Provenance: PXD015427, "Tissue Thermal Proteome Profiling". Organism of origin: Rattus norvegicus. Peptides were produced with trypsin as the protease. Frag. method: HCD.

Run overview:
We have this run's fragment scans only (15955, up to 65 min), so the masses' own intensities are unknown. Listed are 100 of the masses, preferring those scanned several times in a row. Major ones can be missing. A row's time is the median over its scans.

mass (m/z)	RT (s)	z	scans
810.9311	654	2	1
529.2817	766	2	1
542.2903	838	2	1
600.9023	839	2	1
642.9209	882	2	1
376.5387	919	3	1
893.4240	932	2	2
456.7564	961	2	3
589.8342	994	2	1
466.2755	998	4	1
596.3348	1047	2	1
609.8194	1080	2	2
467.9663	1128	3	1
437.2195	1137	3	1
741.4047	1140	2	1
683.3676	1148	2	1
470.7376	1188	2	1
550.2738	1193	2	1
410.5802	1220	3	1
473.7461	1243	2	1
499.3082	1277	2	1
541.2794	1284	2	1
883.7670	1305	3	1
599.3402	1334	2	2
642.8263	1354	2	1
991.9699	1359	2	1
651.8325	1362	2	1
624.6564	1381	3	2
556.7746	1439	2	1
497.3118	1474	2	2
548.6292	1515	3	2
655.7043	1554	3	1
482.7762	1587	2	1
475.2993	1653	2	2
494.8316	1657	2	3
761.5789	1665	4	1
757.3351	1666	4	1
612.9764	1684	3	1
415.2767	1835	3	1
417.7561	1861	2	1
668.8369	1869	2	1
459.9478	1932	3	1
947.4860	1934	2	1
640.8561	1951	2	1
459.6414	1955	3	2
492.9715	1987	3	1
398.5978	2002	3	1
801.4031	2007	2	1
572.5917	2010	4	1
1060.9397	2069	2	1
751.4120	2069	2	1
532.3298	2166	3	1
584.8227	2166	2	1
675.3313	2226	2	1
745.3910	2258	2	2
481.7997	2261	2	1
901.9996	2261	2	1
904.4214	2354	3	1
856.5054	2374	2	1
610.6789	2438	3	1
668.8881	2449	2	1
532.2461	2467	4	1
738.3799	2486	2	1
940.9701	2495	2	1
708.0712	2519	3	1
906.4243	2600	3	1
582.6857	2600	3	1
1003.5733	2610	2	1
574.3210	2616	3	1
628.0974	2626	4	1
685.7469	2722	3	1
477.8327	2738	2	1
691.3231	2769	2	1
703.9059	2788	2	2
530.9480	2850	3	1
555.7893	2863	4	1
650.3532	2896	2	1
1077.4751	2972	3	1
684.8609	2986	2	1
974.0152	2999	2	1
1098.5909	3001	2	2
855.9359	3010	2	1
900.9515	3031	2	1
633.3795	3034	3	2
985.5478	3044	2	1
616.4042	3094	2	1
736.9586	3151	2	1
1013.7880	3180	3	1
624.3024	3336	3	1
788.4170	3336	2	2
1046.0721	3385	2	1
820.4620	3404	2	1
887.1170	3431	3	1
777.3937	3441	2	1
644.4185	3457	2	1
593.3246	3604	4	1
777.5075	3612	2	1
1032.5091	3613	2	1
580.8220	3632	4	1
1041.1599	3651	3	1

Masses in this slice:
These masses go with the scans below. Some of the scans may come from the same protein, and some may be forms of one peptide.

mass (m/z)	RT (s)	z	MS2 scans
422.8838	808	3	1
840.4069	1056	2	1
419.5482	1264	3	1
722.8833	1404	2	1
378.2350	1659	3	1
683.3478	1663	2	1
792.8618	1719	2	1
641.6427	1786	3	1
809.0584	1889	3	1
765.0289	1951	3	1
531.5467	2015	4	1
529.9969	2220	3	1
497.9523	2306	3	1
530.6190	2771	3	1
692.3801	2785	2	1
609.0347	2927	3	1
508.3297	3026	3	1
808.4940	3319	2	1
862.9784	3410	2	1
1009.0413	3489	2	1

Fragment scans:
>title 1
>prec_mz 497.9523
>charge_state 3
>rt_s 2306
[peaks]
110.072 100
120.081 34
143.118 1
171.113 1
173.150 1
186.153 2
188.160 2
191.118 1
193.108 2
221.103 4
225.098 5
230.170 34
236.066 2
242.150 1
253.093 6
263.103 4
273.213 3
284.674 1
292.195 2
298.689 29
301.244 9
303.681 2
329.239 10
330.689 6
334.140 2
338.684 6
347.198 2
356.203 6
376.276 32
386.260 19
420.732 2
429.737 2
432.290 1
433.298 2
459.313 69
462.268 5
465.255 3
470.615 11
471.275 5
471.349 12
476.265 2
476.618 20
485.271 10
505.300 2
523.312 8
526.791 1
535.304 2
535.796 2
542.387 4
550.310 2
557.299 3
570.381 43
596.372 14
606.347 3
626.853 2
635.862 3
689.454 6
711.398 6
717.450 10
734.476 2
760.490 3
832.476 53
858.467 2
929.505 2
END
Assigned peaks: 376.276 = y1; 523.312 = y2; 330.689 = y3++; 329.239 = b1; 386.260 = b2; 570.381 = b4; 717.450 = b5; 832.476 = b6; 485.271 = b7++; 459.313 = y2-CH4SO; 505.300 = y2-H2O; 596.372 = y3-CH4SO; 298.689 = y3-CH4SO++; 711.398 = y4-CH4SO; 858.467 = y5-CH4SO; 929.505 = y6-CH4SO; 476.265 = b7-H2O++; 301.244 = a1; 471.349 = a3; 542.387 = a4; 689.454 = a5; 476.618 = p-CH4SO+++; 143.118 = internal GI-CO; 171.113 = internal GI; 225.098 = internal DH-CO; 242.150 = internal GIA; 253.093 = internal DH; 263.103 = internal FD; 334.140 = internal AFD; 110.072 = imm. H; 120.081 = imm. F; 230.170 = whole tag
Peptide matches:
1. [+229.1629]-VGIAFDHM[+15.9949]K[+229.1629] - near certain

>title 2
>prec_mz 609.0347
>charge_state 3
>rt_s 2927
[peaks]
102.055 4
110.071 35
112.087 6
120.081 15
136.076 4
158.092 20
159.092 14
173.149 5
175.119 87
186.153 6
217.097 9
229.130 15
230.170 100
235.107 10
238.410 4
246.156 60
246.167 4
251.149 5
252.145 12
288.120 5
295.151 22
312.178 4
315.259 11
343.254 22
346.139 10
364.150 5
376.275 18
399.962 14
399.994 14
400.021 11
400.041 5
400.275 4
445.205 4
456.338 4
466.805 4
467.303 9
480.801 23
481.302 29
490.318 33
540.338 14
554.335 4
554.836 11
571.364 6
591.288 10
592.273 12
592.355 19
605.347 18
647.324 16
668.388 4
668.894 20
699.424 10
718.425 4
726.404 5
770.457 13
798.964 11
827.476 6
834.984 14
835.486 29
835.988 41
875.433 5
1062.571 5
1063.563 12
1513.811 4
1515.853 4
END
Assigned peaks: 376.275 = y1; 490.318 = y2; 605.347 = y3; 718.425 = y4; 343.254 = b1; 480.801 = b4++; 554.335 = b5++; 668.388 = b7++; 315.259 = a1; 102.055 = imm. E; 120.081 = imm. F; 230.170 = whole tag
Peptide matches:
1. [+229.1629]-IK[+229.1629]MEFIDNK[+229.1629] - near certain

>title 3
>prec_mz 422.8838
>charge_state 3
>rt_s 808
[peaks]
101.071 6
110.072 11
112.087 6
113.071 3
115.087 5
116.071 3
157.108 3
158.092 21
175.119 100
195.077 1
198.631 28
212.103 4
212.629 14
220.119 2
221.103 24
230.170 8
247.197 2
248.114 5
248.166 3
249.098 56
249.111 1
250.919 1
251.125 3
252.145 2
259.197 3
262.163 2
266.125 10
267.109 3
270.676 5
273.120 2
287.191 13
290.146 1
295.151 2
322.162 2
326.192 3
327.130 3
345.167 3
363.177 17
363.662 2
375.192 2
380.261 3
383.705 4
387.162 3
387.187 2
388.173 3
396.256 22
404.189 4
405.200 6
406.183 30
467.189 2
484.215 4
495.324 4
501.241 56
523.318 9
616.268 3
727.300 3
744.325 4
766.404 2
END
Assigned peaks: 175.119 = y1; 290.146 = y2; 404.189 = y3; 501.241 = y4; 251.125 = y4++; 616.268 = y5; 744.325 = y6; 287.191 = b1; 212.629 = b2++; 523.318 = b3; 262.163 = b3++; 326.192 = b4++; 766.404 = b5; 383.705 = b5++; 157.108 = y1-H2O; 158.092 = y1-NH3; 273.120 = y2-NH3; 387.162 = y3-NH3; 484.215 = y4-NH3; 727.300 = y6-NH3; 363.662 = y6-H2O++; 375.192 = b5-NH3++; 259.197 = a1; 396.256 = a2; 495.324 = a3; 212.103 = internal PN; 327.130 = internal DPN; 101.071 = imm. Q; 110.072 = imm. H; 112.087 = imm. R-NH3; 230.170 = whole tag
Peptide matches:
1. [+229.1629]-GHVQDPNDR - near certain

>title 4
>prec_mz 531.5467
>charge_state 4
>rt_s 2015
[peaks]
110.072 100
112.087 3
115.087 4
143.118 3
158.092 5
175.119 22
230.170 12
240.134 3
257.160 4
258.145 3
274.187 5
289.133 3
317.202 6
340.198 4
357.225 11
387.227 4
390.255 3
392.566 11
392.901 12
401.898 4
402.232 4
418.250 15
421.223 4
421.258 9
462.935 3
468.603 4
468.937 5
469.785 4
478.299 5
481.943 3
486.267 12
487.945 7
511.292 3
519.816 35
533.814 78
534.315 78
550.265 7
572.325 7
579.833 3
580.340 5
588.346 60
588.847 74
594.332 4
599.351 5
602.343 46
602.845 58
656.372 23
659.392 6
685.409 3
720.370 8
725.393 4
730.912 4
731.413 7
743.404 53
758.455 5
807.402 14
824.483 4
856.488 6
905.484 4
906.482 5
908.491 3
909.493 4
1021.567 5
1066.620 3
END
Assigned peaks: 175.119 = y1; 274.187 = y2; 421.223 = y3; 550.265 = y4; 720.370 = y6; 807.402 = y7; 317.202 = b1; 418.250 = b2; 572.325 = b4; 685.409 = b5; 421.258 = b6++; 469.785 = b7++; 1066.620 = b8; 533.814 = b8++; 602.343 = b9++; 401.898 = b9+++; 468.603 = b11+++; 730.912 = b12++; 158.092 = y1-NH3; 257.160 = y2-NH3; 357.225 = y3-CH4SO; 486.267 = y4-CH4SO; 599.351 = y5-CH4SO; 656.372 = y6-CH4SO; 743.404 = y7-CH4SO; 856.488 = y8-CH4SO; 824.483 = b6-NH3; 390.255 = a2; 240.134 = internal LSG-H2O; 258.145 = internal LSG; 110.072 = imm. H; 112.087 = imm. R-NH3; 230.170 = whole tag; 402.232 = b9+++ isotope; 468.937 = b11+++ isotope; 534.315 = b8++ isotope; 602.845 = b9++ isotope; 731.413 = b12++ isotope
Peptide matches:
1. [+229.1629]-STPGLRPQHLSGLEM[+15.9949]VR - near certain

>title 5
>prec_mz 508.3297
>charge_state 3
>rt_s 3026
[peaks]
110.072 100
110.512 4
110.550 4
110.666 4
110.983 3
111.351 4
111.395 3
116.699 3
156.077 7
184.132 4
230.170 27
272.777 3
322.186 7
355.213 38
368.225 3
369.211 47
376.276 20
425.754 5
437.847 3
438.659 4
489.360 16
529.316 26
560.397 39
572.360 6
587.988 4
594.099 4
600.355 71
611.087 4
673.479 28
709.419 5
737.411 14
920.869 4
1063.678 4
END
Assigned peaks: 376.276 = y1; 489.360 = y2; 560.397 = y3; 673.479 = y4; 529.316 = b3; 600.355 = b4; 737.411 = b5; 369.211 = b5++; 425.754 = b6++; 572.360 = a4; 709.419 = a5; 322.186 = internal AHL; 110.072 = imm. H; 230.170 = whole tag
Peptide matches:
1. [+229.1629]-GLEAHLIALK[+229.1629] - near certain

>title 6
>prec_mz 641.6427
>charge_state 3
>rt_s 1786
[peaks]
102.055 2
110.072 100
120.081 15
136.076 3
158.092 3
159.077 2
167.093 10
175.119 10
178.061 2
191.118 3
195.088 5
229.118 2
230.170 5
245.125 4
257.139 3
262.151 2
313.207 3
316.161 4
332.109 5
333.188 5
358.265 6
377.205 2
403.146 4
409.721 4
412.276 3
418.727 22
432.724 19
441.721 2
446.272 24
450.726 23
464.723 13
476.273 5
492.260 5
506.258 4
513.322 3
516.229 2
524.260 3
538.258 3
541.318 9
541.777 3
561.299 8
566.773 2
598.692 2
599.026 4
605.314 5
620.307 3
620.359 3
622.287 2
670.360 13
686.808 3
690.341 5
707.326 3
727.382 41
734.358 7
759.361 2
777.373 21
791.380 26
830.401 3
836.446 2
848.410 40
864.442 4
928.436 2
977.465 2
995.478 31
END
Assigned peaks: 175.119 = y1; 262.151 = y2; 333.188 = y3; 446.272 = y4; 561.299 = y5; 690.341 = y6; 777.373 = y7; 848.410 = y8; 995.478 = y9; 566.773 = y10++; 377.205 = b1; 476.273 = b2; 605.314 = b3; 734.358 = b4; 791.380 = b5; 928.436 = b6; 464.723 = b6++; 538.258 = b7++; 158.092 = y1-NH3; 245.125 = y2-NH3; 316.161 = y3-NH3; 759.361 = y7-H2O; 830.401 = y8-H2O; 977.465 = y9-H2O; 412.276 = b2-CH4SO; 541.318 = b3-CH4SO; 670.360 = b4-CH4SO; 727.382 = b5-CH4SO; 864.442 = b6-CH4SO; 620.307 = p-CH4SO+++; 159.077 = internal AS; 167.093 = internal GH-CO; 195.088 = internal GH; 229.118 = internal VE; 332.109 = internal SED; 403.146 = internal ASED; 102.055 = imm. E; 110.072 = imm. H; 120.081 = imm. F; 230.170 = whole tag
Peptide matches:
1. [+229.1629]-M[+15.9949]VEEGHFASEDIASR - near certain

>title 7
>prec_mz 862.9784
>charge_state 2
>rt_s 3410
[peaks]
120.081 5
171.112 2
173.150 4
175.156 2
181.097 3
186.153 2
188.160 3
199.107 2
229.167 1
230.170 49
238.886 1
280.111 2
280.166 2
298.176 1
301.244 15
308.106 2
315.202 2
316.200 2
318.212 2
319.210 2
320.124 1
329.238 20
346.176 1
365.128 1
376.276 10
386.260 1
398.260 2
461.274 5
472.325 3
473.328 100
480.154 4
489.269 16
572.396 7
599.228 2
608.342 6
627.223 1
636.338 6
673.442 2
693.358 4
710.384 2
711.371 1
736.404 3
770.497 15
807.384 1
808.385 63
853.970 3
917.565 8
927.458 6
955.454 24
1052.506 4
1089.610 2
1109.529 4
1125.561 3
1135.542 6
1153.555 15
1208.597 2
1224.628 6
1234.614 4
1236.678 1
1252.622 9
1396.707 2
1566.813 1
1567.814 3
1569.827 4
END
Assigned peaks: 376.276 = y1; 473.328 = y2; 572.396 = y3; 673.442 = y4; 770.497 = y5; 917.565 = y6; 1089.610 = y8; 1236.678 = y9; 1396.707 = y10; 329.238 = b1; 489.269 = b2; 636.338 = b3; 693.358 = b4; 808.385 = b5; 955.454 = b6; 1052.506 = b7; 1153.555 = b8; 1252.622 = b9; 1135.542 = b8-H2O; 1234.614 = b9-H2O; 301.244 = a1; 461.274 = a2; 608.342 = a3; 927.458 = a6; 1125.561 = a8; 1224.628 = a9; 853.970 = p-H2O++; 171.112 = internal PT-CO; 181.097 = internal PT-H2O; 199.107 = internal PT; 280.111 = internal C[+57.0215]F-CO; 280.166 = internal PTV-H2O; 298.176 = internal PTV; 308.106 = internal C[+57.0215]F; 320.124 = internal FGD; 346.176 = internal FPT; 365.128 = internal C[+57.0215]FG; 480.154 = internal C[+57.0215]FGD; 120.081 = imm. F; 230.170 = whole tag
Peptide matches:
1. [+229.1629]-VC[+57.0215]FGDFPTVPK[+229.1629] - near certain

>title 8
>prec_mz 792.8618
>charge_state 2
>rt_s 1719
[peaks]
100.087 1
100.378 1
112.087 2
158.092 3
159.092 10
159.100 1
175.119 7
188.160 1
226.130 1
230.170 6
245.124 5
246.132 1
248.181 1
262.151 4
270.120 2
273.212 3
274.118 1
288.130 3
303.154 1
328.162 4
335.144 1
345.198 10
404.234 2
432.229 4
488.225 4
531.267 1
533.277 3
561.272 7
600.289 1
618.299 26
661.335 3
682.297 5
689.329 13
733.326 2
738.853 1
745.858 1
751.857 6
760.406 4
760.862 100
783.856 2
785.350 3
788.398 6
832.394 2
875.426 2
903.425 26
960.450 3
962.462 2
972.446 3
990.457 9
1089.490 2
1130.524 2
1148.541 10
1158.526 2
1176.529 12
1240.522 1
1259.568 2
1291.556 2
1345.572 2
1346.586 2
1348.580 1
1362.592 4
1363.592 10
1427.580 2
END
Assigned peaks: 175.119 = y1; 262.151 = y2; 682.297 = y5; 1240.522 = y10; 345.198 = b1; 432.229 = b2; 561.272 = b3; 689.329 = b4; 788.398 = b5; 903.425 = b6; 990.457 = b7; 1176.529 = b8; 158.092 = y1-NH3; 245.124 = y2-NH3; 531.267 = y4-CH4SO; 618.299 = y5-CH4SO; 733.326 = y6-CH4SO; 832.394 = y7-CH4SO; 960.450 = y8-CH4SO; 1089.490 = y9-CH4SO; 972.446 = b7-H2O; 1158.526 = b8-H2O; 1259.568 = b9-CH4SO; 404.234 = a2; 533.277 = a3; 661.335 = a4; 760.406 = a5; 875.426 = a6; 962.462 = a7; 1148.541 = a8; 760.862 = p-CH4SO++; 783.856 = p-H2O++; 112.087 = imm. R-NH3; 159.092 = imm. W; 230.170 = whole tag
Peptide matches:
1. [+229.1629]-DSEQVDSWM[+15.9949]SR - near certain

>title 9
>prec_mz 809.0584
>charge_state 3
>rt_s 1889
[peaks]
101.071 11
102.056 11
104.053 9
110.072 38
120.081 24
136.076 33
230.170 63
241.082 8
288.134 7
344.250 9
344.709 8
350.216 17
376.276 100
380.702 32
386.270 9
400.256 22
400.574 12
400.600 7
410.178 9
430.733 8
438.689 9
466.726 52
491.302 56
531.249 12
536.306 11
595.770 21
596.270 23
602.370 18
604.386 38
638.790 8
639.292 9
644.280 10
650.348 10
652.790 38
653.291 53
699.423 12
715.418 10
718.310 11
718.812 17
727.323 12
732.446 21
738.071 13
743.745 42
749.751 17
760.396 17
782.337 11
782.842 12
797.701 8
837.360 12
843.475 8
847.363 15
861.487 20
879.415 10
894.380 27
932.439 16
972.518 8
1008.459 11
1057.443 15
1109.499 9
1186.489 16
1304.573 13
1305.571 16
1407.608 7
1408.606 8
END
Assigned peaks: 376.276 = y1; 491.302 = y2; 604.386 = y3; 732.446 = y4; 861.487 = y5; 386.270 = b1; 760.396 = b4; 380.702 = b4++; 932.439 = b6; 466.726 = b6++; 531.249 = b7++; 595.770 = b8++; 1304.573 = b9; 652.790 = b9++; 718.310 = b10++; 782.337 = b11++; 715.418 = y4-NH3; 843.475 = y5-H2O; 972.518 = y6-NH3; 644.280 = b9-NH3++; 101.071 = imm. Q; 102.056 = imm. E; 104.053 = imm. M; 230.170 = whole tag; 596.270 = b8++ isotope; 653.291 = b9++ isotope; 718.812 = b10++ isotope; 782.842 = b11++ isotope; 1305.571 = b9 isotope
Peptide matches:
1. [+229.1629]-RVC[+57.0215]DGDEENMQEQLDK[+229.1629] via the M+1 peak - near certain

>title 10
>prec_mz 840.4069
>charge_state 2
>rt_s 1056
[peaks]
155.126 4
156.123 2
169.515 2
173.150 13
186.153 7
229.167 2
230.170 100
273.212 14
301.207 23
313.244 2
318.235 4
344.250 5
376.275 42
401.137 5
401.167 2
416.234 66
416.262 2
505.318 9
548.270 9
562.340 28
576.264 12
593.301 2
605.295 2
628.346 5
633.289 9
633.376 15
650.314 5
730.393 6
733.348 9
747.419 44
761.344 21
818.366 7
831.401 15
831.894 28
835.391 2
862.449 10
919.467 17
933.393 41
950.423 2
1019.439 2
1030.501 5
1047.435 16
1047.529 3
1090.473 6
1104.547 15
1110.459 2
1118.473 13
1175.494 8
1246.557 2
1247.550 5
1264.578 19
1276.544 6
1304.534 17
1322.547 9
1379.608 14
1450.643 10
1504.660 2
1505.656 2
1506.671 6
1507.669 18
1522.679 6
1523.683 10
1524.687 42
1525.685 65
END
Assigned peaks: 376.275 = y1; 505.318 = y2; 562.340 = y3; 633.376 = y4; 747.419 = y5; 862.449 = y6; 919.467 = y7; 1047.529 = y8; 1104.547 = y9; 1264.578 = y10; 1379.608 = y11; 301.207 = b1; 416.234 = b2; 576.264 = b3; 633.289 = b4; 761.344 = b5; 818.366 = b6; 933.393 = b7; 1047.435 = b8; 1118.473 = b9; 1175.494 = b10; 1304.534 = b11; 730.393 = y5-NH3; 1030.501 = y8-NH3; 1246.557 = y10-H2O; 1247.550 = y10-NH3; 273.212 = a1; 548.270 = a3; 605.295 = a4; 733.348 = a5; 1019.439 = a8; 1090.473 = a9; 1276.544 = a11; 831.401 = p-H2O++; 831.894 = p-NH3++; 230.170 = whole tag
Peptide matches:
1. [+229.1629]-ADC[+57.0215]GQGDNAGEK[+229.1629] - near certain

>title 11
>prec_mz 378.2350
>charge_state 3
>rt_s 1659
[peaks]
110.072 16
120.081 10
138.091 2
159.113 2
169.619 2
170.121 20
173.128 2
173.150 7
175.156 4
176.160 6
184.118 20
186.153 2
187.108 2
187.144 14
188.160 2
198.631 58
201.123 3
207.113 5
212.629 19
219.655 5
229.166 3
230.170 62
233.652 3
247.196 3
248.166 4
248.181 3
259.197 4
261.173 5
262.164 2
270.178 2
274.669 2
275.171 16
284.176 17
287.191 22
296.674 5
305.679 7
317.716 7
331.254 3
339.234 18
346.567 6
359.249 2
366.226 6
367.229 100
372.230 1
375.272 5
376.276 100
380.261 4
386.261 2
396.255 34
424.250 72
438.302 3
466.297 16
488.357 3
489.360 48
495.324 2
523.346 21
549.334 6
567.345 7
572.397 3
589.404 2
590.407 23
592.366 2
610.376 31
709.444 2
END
Assigned peaks: no assignments
Peptide matches: no peptide assigned

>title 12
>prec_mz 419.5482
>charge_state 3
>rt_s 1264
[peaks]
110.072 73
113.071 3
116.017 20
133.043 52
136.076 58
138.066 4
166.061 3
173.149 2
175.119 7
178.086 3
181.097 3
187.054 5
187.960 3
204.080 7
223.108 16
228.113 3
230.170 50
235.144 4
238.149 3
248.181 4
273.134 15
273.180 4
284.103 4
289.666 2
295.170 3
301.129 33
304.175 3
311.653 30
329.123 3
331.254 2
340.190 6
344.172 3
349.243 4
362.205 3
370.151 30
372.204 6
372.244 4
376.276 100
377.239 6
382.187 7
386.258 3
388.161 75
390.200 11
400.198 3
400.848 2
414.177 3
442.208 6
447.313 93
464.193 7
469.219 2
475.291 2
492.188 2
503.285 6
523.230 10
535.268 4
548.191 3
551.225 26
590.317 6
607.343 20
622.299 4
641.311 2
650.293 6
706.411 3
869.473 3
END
Assigned peaks: 376.276 = y1; 447.313 = y2; 607.343 = y3; 304.175 = y3++; 706.411 = y4; 869.473 = y5; 388.161 = b3; 551.225 = b4; 650.293 = b5; 590.317 = y3-NH3; 370.151 = b3-H2O; 223.108 = a2; 523.230 = a4; 622.299 = a5; 273.134 = internal YH-CO; 301.129 = internal YH; 400.198 = internal HYV; 464.193 = internal YHY; 110.072 = imm. H; 133.043 = imm. C(cam); 136.076 = imm. Y; 230.170 = whole tag
Peptide matches:
1. SYHYVC[+57.0215]AK[+229.1629] - near certain

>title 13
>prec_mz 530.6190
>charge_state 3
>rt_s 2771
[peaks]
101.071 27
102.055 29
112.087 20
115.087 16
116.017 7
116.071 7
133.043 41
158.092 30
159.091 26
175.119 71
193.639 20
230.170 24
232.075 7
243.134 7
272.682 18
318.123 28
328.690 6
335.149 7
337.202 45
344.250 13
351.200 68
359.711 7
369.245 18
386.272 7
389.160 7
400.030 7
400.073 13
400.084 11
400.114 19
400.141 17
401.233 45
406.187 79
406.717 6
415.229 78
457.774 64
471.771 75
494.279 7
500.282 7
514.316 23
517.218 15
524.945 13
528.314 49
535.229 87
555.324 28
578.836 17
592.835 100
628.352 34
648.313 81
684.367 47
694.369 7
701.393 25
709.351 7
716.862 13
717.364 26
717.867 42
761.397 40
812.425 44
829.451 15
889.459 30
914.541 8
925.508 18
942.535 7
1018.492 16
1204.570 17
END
Assigned peaks: 175.119 = y1; 335.149 = y2; 406.187 = y3; 535.229 = y4; 648.313 = y5; 761.397 = y6; 889.459 = y7; 1018.492 = y8; 1204.570 = y9; 386.272 = b1; 193.639 = b1++; 701.393 = b3; 351.200 = b3++; 829.451 = b4; 415.229 = b4++; 942.535 = b5; 471.771 = b5++; 528.314 = b6++; 592.835 = b7++; 628.352 = b8++; 158.092 = y1-NH3; 318.123 = y2-NH3; 389.160 = y3-NH3; 517.218 = y4-H2O; 555.324 = b2-NH3; 684.367 = b3-NH3; 812.425 = b4-NH3; 406.717 = b4-NH3++; 925.508 = b5-NH3; 914.541 = a5; 524.945 = p-NH3+++; 232.075 = internal AC[+57.0215]; 243.134 = internal LE; 101.071 = imm. Q; 102.055 = imm. E; 112.087 = imm. R-NH3; 133.043 = imm. C(cam); 159.091 = imm. W; 230.170 = whole tag
Peptide matches:
1. [+229.1629]-RWEQLLEAC[+57.0215]R - near certain

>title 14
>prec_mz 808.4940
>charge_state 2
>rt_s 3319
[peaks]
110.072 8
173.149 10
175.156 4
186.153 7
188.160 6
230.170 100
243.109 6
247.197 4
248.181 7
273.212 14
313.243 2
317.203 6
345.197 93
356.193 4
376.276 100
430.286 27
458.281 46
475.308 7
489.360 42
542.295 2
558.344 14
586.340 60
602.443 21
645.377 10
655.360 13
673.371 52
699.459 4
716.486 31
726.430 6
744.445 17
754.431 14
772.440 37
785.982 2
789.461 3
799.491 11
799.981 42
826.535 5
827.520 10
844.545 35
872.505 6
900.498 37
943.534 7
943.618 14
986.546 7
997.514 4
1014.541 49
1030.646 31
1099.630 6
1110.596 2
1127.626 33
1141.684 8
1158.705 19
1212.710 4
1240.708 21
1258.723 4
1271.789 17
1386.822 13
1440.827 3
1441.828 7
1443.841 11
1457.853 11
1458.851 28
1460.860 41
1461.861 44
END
Assigned peaks: 376.276 = y1; 489.360 = y2; 602.443 = y3; 716.486 = y4; 844.545 = y5; 943.618 = y6; 1030.646 = y7; 1158.705 = y8; 1271.789 = y9; 345.197 = b1; 458.281 = b2; 586.340 = b3; 673.371 = b4; 772.440 = b5; 900.498 = b6; 1014.541 = b7; 1127.626 = b8; 1240.708 = b9; 699.459 = y4-NH3; 827.520 = y5-NH3; 1141.684 = y8-NH3; 655.360 = b4-H2O; 754.431 = b5-H2O; 997.514 = b7-NH3; 1110.596 = b8-NH3; 317.203 = a1; 430.286 = a2; 558.344 = a3; 645.377 = a4; 744.445 = a5; 872.505 = a6; 986.546 = a7; 1099.630 = a8; 1212.710 = a9; 799.491 = p-H2O++; 799.981 = p-NH3++; 243.109 = internal QN; 356.193 = internal QNL; 230.170 = whole tag
Peptide matches:
1. [+229.1629]-DLQSVQNLLK[+229.1629] - near certain

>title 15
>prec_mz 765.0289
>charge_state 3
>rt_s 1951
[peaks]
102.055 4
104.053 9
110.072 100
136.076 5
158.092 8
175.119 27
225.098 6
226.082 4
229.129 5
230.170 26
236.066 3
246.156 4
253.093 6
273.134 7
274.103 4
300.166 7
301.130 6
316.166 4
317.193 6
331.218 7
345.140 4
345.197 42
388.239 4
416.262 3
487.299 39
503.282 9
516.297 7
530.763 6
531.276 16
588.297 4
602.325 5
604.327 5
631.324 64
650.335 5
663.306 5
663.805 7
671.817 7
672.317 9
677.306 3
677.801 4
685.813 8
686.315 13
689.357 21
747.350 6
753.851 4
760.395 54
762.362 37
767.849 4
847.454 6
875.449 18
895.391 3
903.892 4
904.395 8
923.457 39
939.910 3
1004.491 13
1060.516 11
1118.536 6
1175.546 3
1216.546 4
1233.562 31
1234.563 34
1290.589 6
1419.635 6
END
Assigned peaks: 175.119 = y1; 246.156 = y2; 317.193 = y3; 416.262 = y4; 487.299 = y5; 602.325 = y6; 689.357 = y7; 760.395 = y8; 923.457 = y9; 1060.516 = y10; 530.763 = y10++; 1175.546 = y11; 331.218 = b1; 388.239 = b2; 516.297 = b3; 631.324 = b4; 762.362 = b5; 875.449 = b6; 1004.491 = b7; 1118.536 = b8; 1233.562 = b9; 685.813 = b10++; 903.892 = b14++; 158.092 = y1-NH3; 229.129 = y2-NH3; 300.166 = y3-NH3; 677.306 = b10-NH3++; 847.454 = a6; 225.098 = internal DH-CO; 253.093 = internal DH; 273.134 = internal HY-CO; 274.103 = internal ASD; 301.130 = internal HY; 345.140 = internal ASDA; 102.055 = imm. E; 104.053 = imm. M; 110.072 = imm. H; 136.076 = imm. Y; 230.170 = whole tag; 686.315 = b10++ isotope; 1234.563 = b9 isotope
Peptide matches:
1. [+229.1629]-TGQDMIENDHYASDAVAAR - near certain

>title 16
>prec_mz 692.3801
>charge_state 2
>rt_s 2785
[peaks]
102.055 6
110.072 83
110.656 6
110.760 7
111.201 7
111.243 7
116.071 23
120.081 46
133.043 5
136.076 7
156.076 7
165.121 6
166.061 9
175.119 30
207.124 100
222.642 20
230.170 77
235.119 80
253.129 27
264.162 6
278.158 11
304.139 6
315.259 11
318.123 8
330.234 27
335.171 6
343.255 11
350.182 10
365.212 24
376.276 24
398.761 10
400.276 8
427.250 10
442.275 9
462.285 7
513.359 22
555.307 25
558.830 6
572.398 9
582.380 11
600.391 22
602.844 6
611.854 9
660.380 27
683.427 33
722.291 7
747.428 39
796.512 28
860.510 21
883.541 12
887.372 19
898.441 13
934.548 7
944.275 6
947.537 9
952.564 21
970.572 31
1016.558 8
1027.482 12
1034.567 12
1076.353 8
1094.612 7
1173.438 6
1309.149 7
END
Assigned peaks: 116.071 = y1; 253.129 = y2; 350.182 = y3; 343.255 = b1; 400.276 = b2; 513.359 = b3; 600.391 = b4; 747.428 = b5; 860.510 = b6; 947.537 = b7; 1034.567 = b8; 235.119 = y2-H2O; 582.380 = b4-H2O; 683.427 = b5-CH4SO; 796.512 = b6-CH4SO; 883.541 = b7-CH4SO; 970.572 = b8-CH4SO; 1016.558 = b8-H2O; 315.259 = a1; 572.398 = a4; 660.380 = p-CH4SO++; 110.072 = imm. H; 230.170 = whole tag
Peptide matches:
1. [+229.1629]-LGLSM[+15.9949]LSSPHP - near certain

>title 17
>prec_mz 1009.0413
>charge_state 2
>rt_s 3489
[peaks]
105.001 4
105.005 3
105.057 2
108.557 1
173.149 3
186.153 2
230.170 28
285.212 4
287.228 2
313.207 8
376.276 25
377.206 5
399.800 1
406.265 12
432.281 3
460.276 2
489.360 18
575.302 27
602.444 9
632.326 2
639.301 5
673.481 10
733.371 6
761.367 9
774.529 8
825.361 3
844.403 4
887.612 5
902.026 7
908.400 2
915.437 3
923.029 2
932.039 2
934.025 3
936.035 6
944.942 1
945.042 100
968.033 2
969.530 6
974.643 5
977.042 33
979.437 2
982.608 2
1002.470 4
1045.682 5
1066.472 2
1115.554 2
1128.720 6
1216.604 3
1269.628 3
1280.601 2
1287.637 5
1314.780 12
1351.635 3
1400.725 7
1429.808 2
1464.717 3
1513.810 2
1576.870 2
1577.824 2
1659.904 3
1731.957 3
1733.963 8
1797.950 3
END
Assigned peaks: 376.276 = y1; 489.360 = y2; 602.444 = y3; 673.481 = y4; 774.529 = y5; 887.612 = y6; 974.643 = y7; 1045.682 = y8; 377.206 = b1; 639.301 = b3; 825.361 = b5; 1128.720 = y9-CH4SO; 1314.780 = y11-CH4SO; 1429.808 = y12-CH4SO; 1576.870 = y13-CH4SO; 460.276 = b2-CH4SO; 575.302 = b3-CH4SO; 632.326 = b4-CH4SO; 761.367 = b5-CH4SO; 908.400 = b6-CH4SO; 979.437 = b7-CH4SO; 1066.472 = b8-CH4SO; 1280.601 = b10-CH4SO; 1351.635 = b11-CH4SO; 1464.717 = b12-CH4SO; 977.042 = p-CH4SO++; 230.170 = whole tag
Peptide matches:
1. [+229.1629]-M[+15.9949]FDGEM[+15.9949]ASLTAILK[+229.1629] - near certain

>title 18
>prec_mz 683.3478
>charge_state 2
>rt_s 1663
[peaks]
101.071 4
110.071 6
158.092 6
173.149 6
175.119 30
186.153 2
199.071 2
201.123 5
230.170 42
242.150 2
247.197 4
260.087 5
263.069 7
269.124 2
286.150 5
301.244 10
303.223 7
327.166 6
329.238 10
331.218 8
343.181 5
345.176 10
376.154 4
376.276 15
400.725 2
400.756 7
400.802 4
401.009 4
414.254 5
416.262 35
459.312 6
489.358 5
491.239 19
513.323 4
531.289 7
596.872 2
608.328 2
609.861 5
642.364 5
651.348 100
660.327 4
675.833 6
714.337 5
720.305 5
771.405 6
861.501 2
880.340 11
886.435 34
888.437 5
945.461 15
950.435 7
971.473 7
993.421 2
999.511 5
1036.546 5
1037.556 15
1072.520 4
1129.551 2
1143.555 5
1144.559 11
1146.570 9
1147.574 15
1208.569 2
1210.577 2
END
Assigned peaks: 175.119 = y1; 416.262 = y3; 531.289 = y4; 660.327 = y5; 888.437 = y7; 331.218 = b1; 950.435 = b6; 158.092 = y1-NH3; 286.150 = y2-NH3; 971.473 = y8-CH4SO; 414.254 = b2-CH4SO; 513.323 = b3-CH4SO; 642.364 = b4-CH4SO; 771.405 = b5-CH4SO; 886.435 = b6-CH4SO; 303.223 = a1; 651.348 = p-CH4SO++; 101.071 = imm. Q; 230.170 = whole tag
Peptide matches:
1. [+229.1629]-TM[+15.9949]VEEDLQR - near certain

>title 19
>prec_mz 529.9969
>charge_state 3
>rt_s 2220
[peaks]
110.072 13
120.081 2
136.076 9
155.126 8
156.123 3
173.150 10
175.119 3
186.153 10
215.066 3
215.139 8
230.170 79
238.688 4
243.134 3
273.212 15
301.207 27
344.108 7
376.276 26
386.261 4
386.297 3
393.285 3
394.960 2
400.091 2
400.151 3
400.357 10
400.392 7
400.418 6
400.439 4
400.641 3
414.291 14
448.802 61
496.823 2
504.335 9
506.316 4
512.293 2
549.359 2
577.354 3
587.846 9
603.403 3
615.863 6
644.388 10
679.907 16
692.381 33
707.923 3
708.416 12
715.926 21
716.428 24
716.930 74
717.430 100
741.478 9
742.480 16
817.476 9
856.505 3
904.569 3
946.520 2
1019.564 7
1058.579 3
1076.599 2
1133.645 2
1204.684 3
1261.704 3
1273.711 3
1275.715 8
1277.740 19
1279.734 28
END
Assigned peaks: 376.276 = y1; 448.802 = y3++; 506.316 = y4++; 587.846 = y5++; 644.388 = y6++; 301.207 = b1; 414.291 = b2; 577.354 = b3; 692.381 = b4; 273.212 = a1; 386.297 = a2; 549.359 = a3; 136.076 = imm. Y; 230.170 = whole tag
Peptide matches:
1. [+229.1629]-ALYDYK[+229.1629]K[+229.1629] - very likely

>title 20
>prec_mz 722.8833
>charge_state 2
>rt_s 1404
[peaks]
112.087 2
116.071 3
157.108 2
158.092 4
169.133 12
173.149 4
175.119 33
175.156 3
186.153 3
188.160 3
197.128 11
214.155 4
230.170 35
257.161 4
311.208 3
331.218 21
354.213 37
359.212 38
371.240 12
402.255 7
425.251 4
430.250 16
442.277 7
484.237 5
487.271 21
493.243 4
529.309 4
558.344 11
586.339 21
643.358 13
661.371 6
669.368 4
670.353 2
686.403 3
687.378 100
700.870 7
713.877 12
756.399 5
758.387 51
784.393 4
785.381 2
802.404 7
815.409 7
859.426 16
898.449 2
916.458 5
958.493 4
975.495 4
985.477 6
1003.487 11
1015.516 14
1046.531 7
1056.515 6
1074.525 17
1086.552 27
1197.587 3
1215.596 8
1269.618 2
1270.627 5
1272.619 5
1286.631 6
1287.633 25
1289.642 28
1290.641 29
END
Assigned peaks: 175.119 = y1; 371.240 = y3; 442.277 = y4; 529.309 = y5; 687.378 = y7; 802.404 = y8; 859.426 = y9; 958.493 = y10; 1015.516 = y11; 1086.552 = y12; 359.212 = b1; 430.250 = b2; 487.271 = b3; 586.339 = b4; 643.358 = b5; 758.387 = b6; 815.409 = b7; 916.458 = b8; 1003.487 = b9; 1074.525 = b10; 157.108 = y1-H2O; 158.092 = y1-NH3; 257.161 = y2-NH3; 354.213 = y3-NH3; 425.251 = y4-NH3; 669.368 = y7-H2O; 670.353 = y7-NH3; 784.393 = y8-H2O; 785.381 = y8-NH3; 898.449 = b8-H2O; 985.477 = b9-H2O; 1056.515 = b10-H2O; 331.218 = a1; 402.255 = a2; 558.344 = a4; 975.495 = a9; 1046.531 = a10; 713.877 = p-H2O++; 169.133 = internal PV-CO; 197.128 = internal PV; 112.087 = imm. R-NH3; 230.170 = whole tag
Peptide matches:
1. [+229.1629]-EAGVGN[+0.9840]GTSAPVR - near certain

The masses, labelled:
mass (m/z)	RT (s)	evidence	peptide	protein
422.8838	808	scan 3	[+229.1629]-GHVQDPNDR	Naa25
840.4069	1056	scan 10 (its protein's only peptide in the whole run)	[+229.1629]-ADC[+57.0215]GQGDNAGEK[+229.1629]	Thumpd3 (rests on one peptide)
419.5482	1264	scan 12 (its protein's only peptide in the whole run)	SYHYVC[+57.0215]AK[+229.1629]	Phf11 (rests on one peptide)
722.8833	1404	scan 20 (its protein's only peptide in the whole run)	[+229.1629]-EAGVGN[+0.9840]GTSAPVR	Dcps (rests on one peptide)
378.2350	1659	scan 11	unknown	-
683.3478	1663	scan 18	[+229.1629]-TM[+15.9949]VEEDLQR	Golga3
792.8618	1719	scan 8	[+229.1629]-DSEQVDSWM[+15.9949]SR	Spta1
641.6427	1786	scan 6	[+229.1629]-M[+15.9949]VEEGHFASEDIASR	Spta1
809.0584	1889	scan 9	[+229.1629]-RVC[+57.0215]DGDEENMQEQLDK[+229.1629] via the M+1 peak	Spta1
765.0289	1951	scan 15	[+229.1629]-TGQDMIENDHYASDAVAAR	Spta1
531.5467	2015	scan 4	[+229.1629]-STPGLRPQHLSGLEM[+15.9949]VR	Rtca
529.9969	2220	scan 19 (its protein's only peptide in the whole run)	[+229.1629]-ALYDYK[+229.1629]K[+229.1629]	Pik3r1 (rests on one peptide)
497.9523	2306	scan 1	[+229.1629]-VGIAFDHM[+15.9949]K[+229.1629]	Elac2
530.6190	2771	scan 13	[+229.1629]-RWEQLLEAC[+57.0215]R	Spta1
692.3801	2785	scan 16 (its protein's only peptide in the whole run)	[+229.1629]-LGLSM[+15.9949]LSSPHP	Tmem14c (rests on one peptide)
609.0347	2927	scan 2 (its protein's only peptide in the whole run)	[+229.1629]-IK[+229.1629]MEFIDNK[+229.1629]	Srf (rests on one peptide)
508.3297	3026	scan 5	[+229.1629]-GLEAHLIALK[+229.1629]	Naa25
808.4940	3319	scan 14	[+229.1629]-DLQSVQNLLK[+229.1629]	Spta1
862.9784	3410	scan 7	[+229.1629]-VC[+57.0215]FGDFPTVPK[+229.1629]	Elac2
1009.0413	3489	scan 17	[+229.1629]-M[+15.9949]FDGEM[+15.9949]ASLTAILK[+229.1629]	Fn3krp

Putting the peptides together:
- Scans 1 and 7: 2 peptides of Zinc phosphodiesterase ELAC protein 2 (Elac2, Q8CGS5). These scans cover residues 742-761 of its 827 residues.
- Scans 3 and 5: 2 peptides of N-alpha-acetyltransferase 25, NatB auxiliary subunit (Naa25, Q6QI44). These scans cover residues 5-13 and 910-919 of its 970 residues.
- Scans 6, 8, 9, 13, 14 and 15: 6 peptides of Spectrin alpha chain, erythrocytic 1 (Spta1, D4A678). These scans cover residues 482-492, 641-659, 857-871, 1567-1582, 1742-1751 and 2012-2021 of its 2415 residues.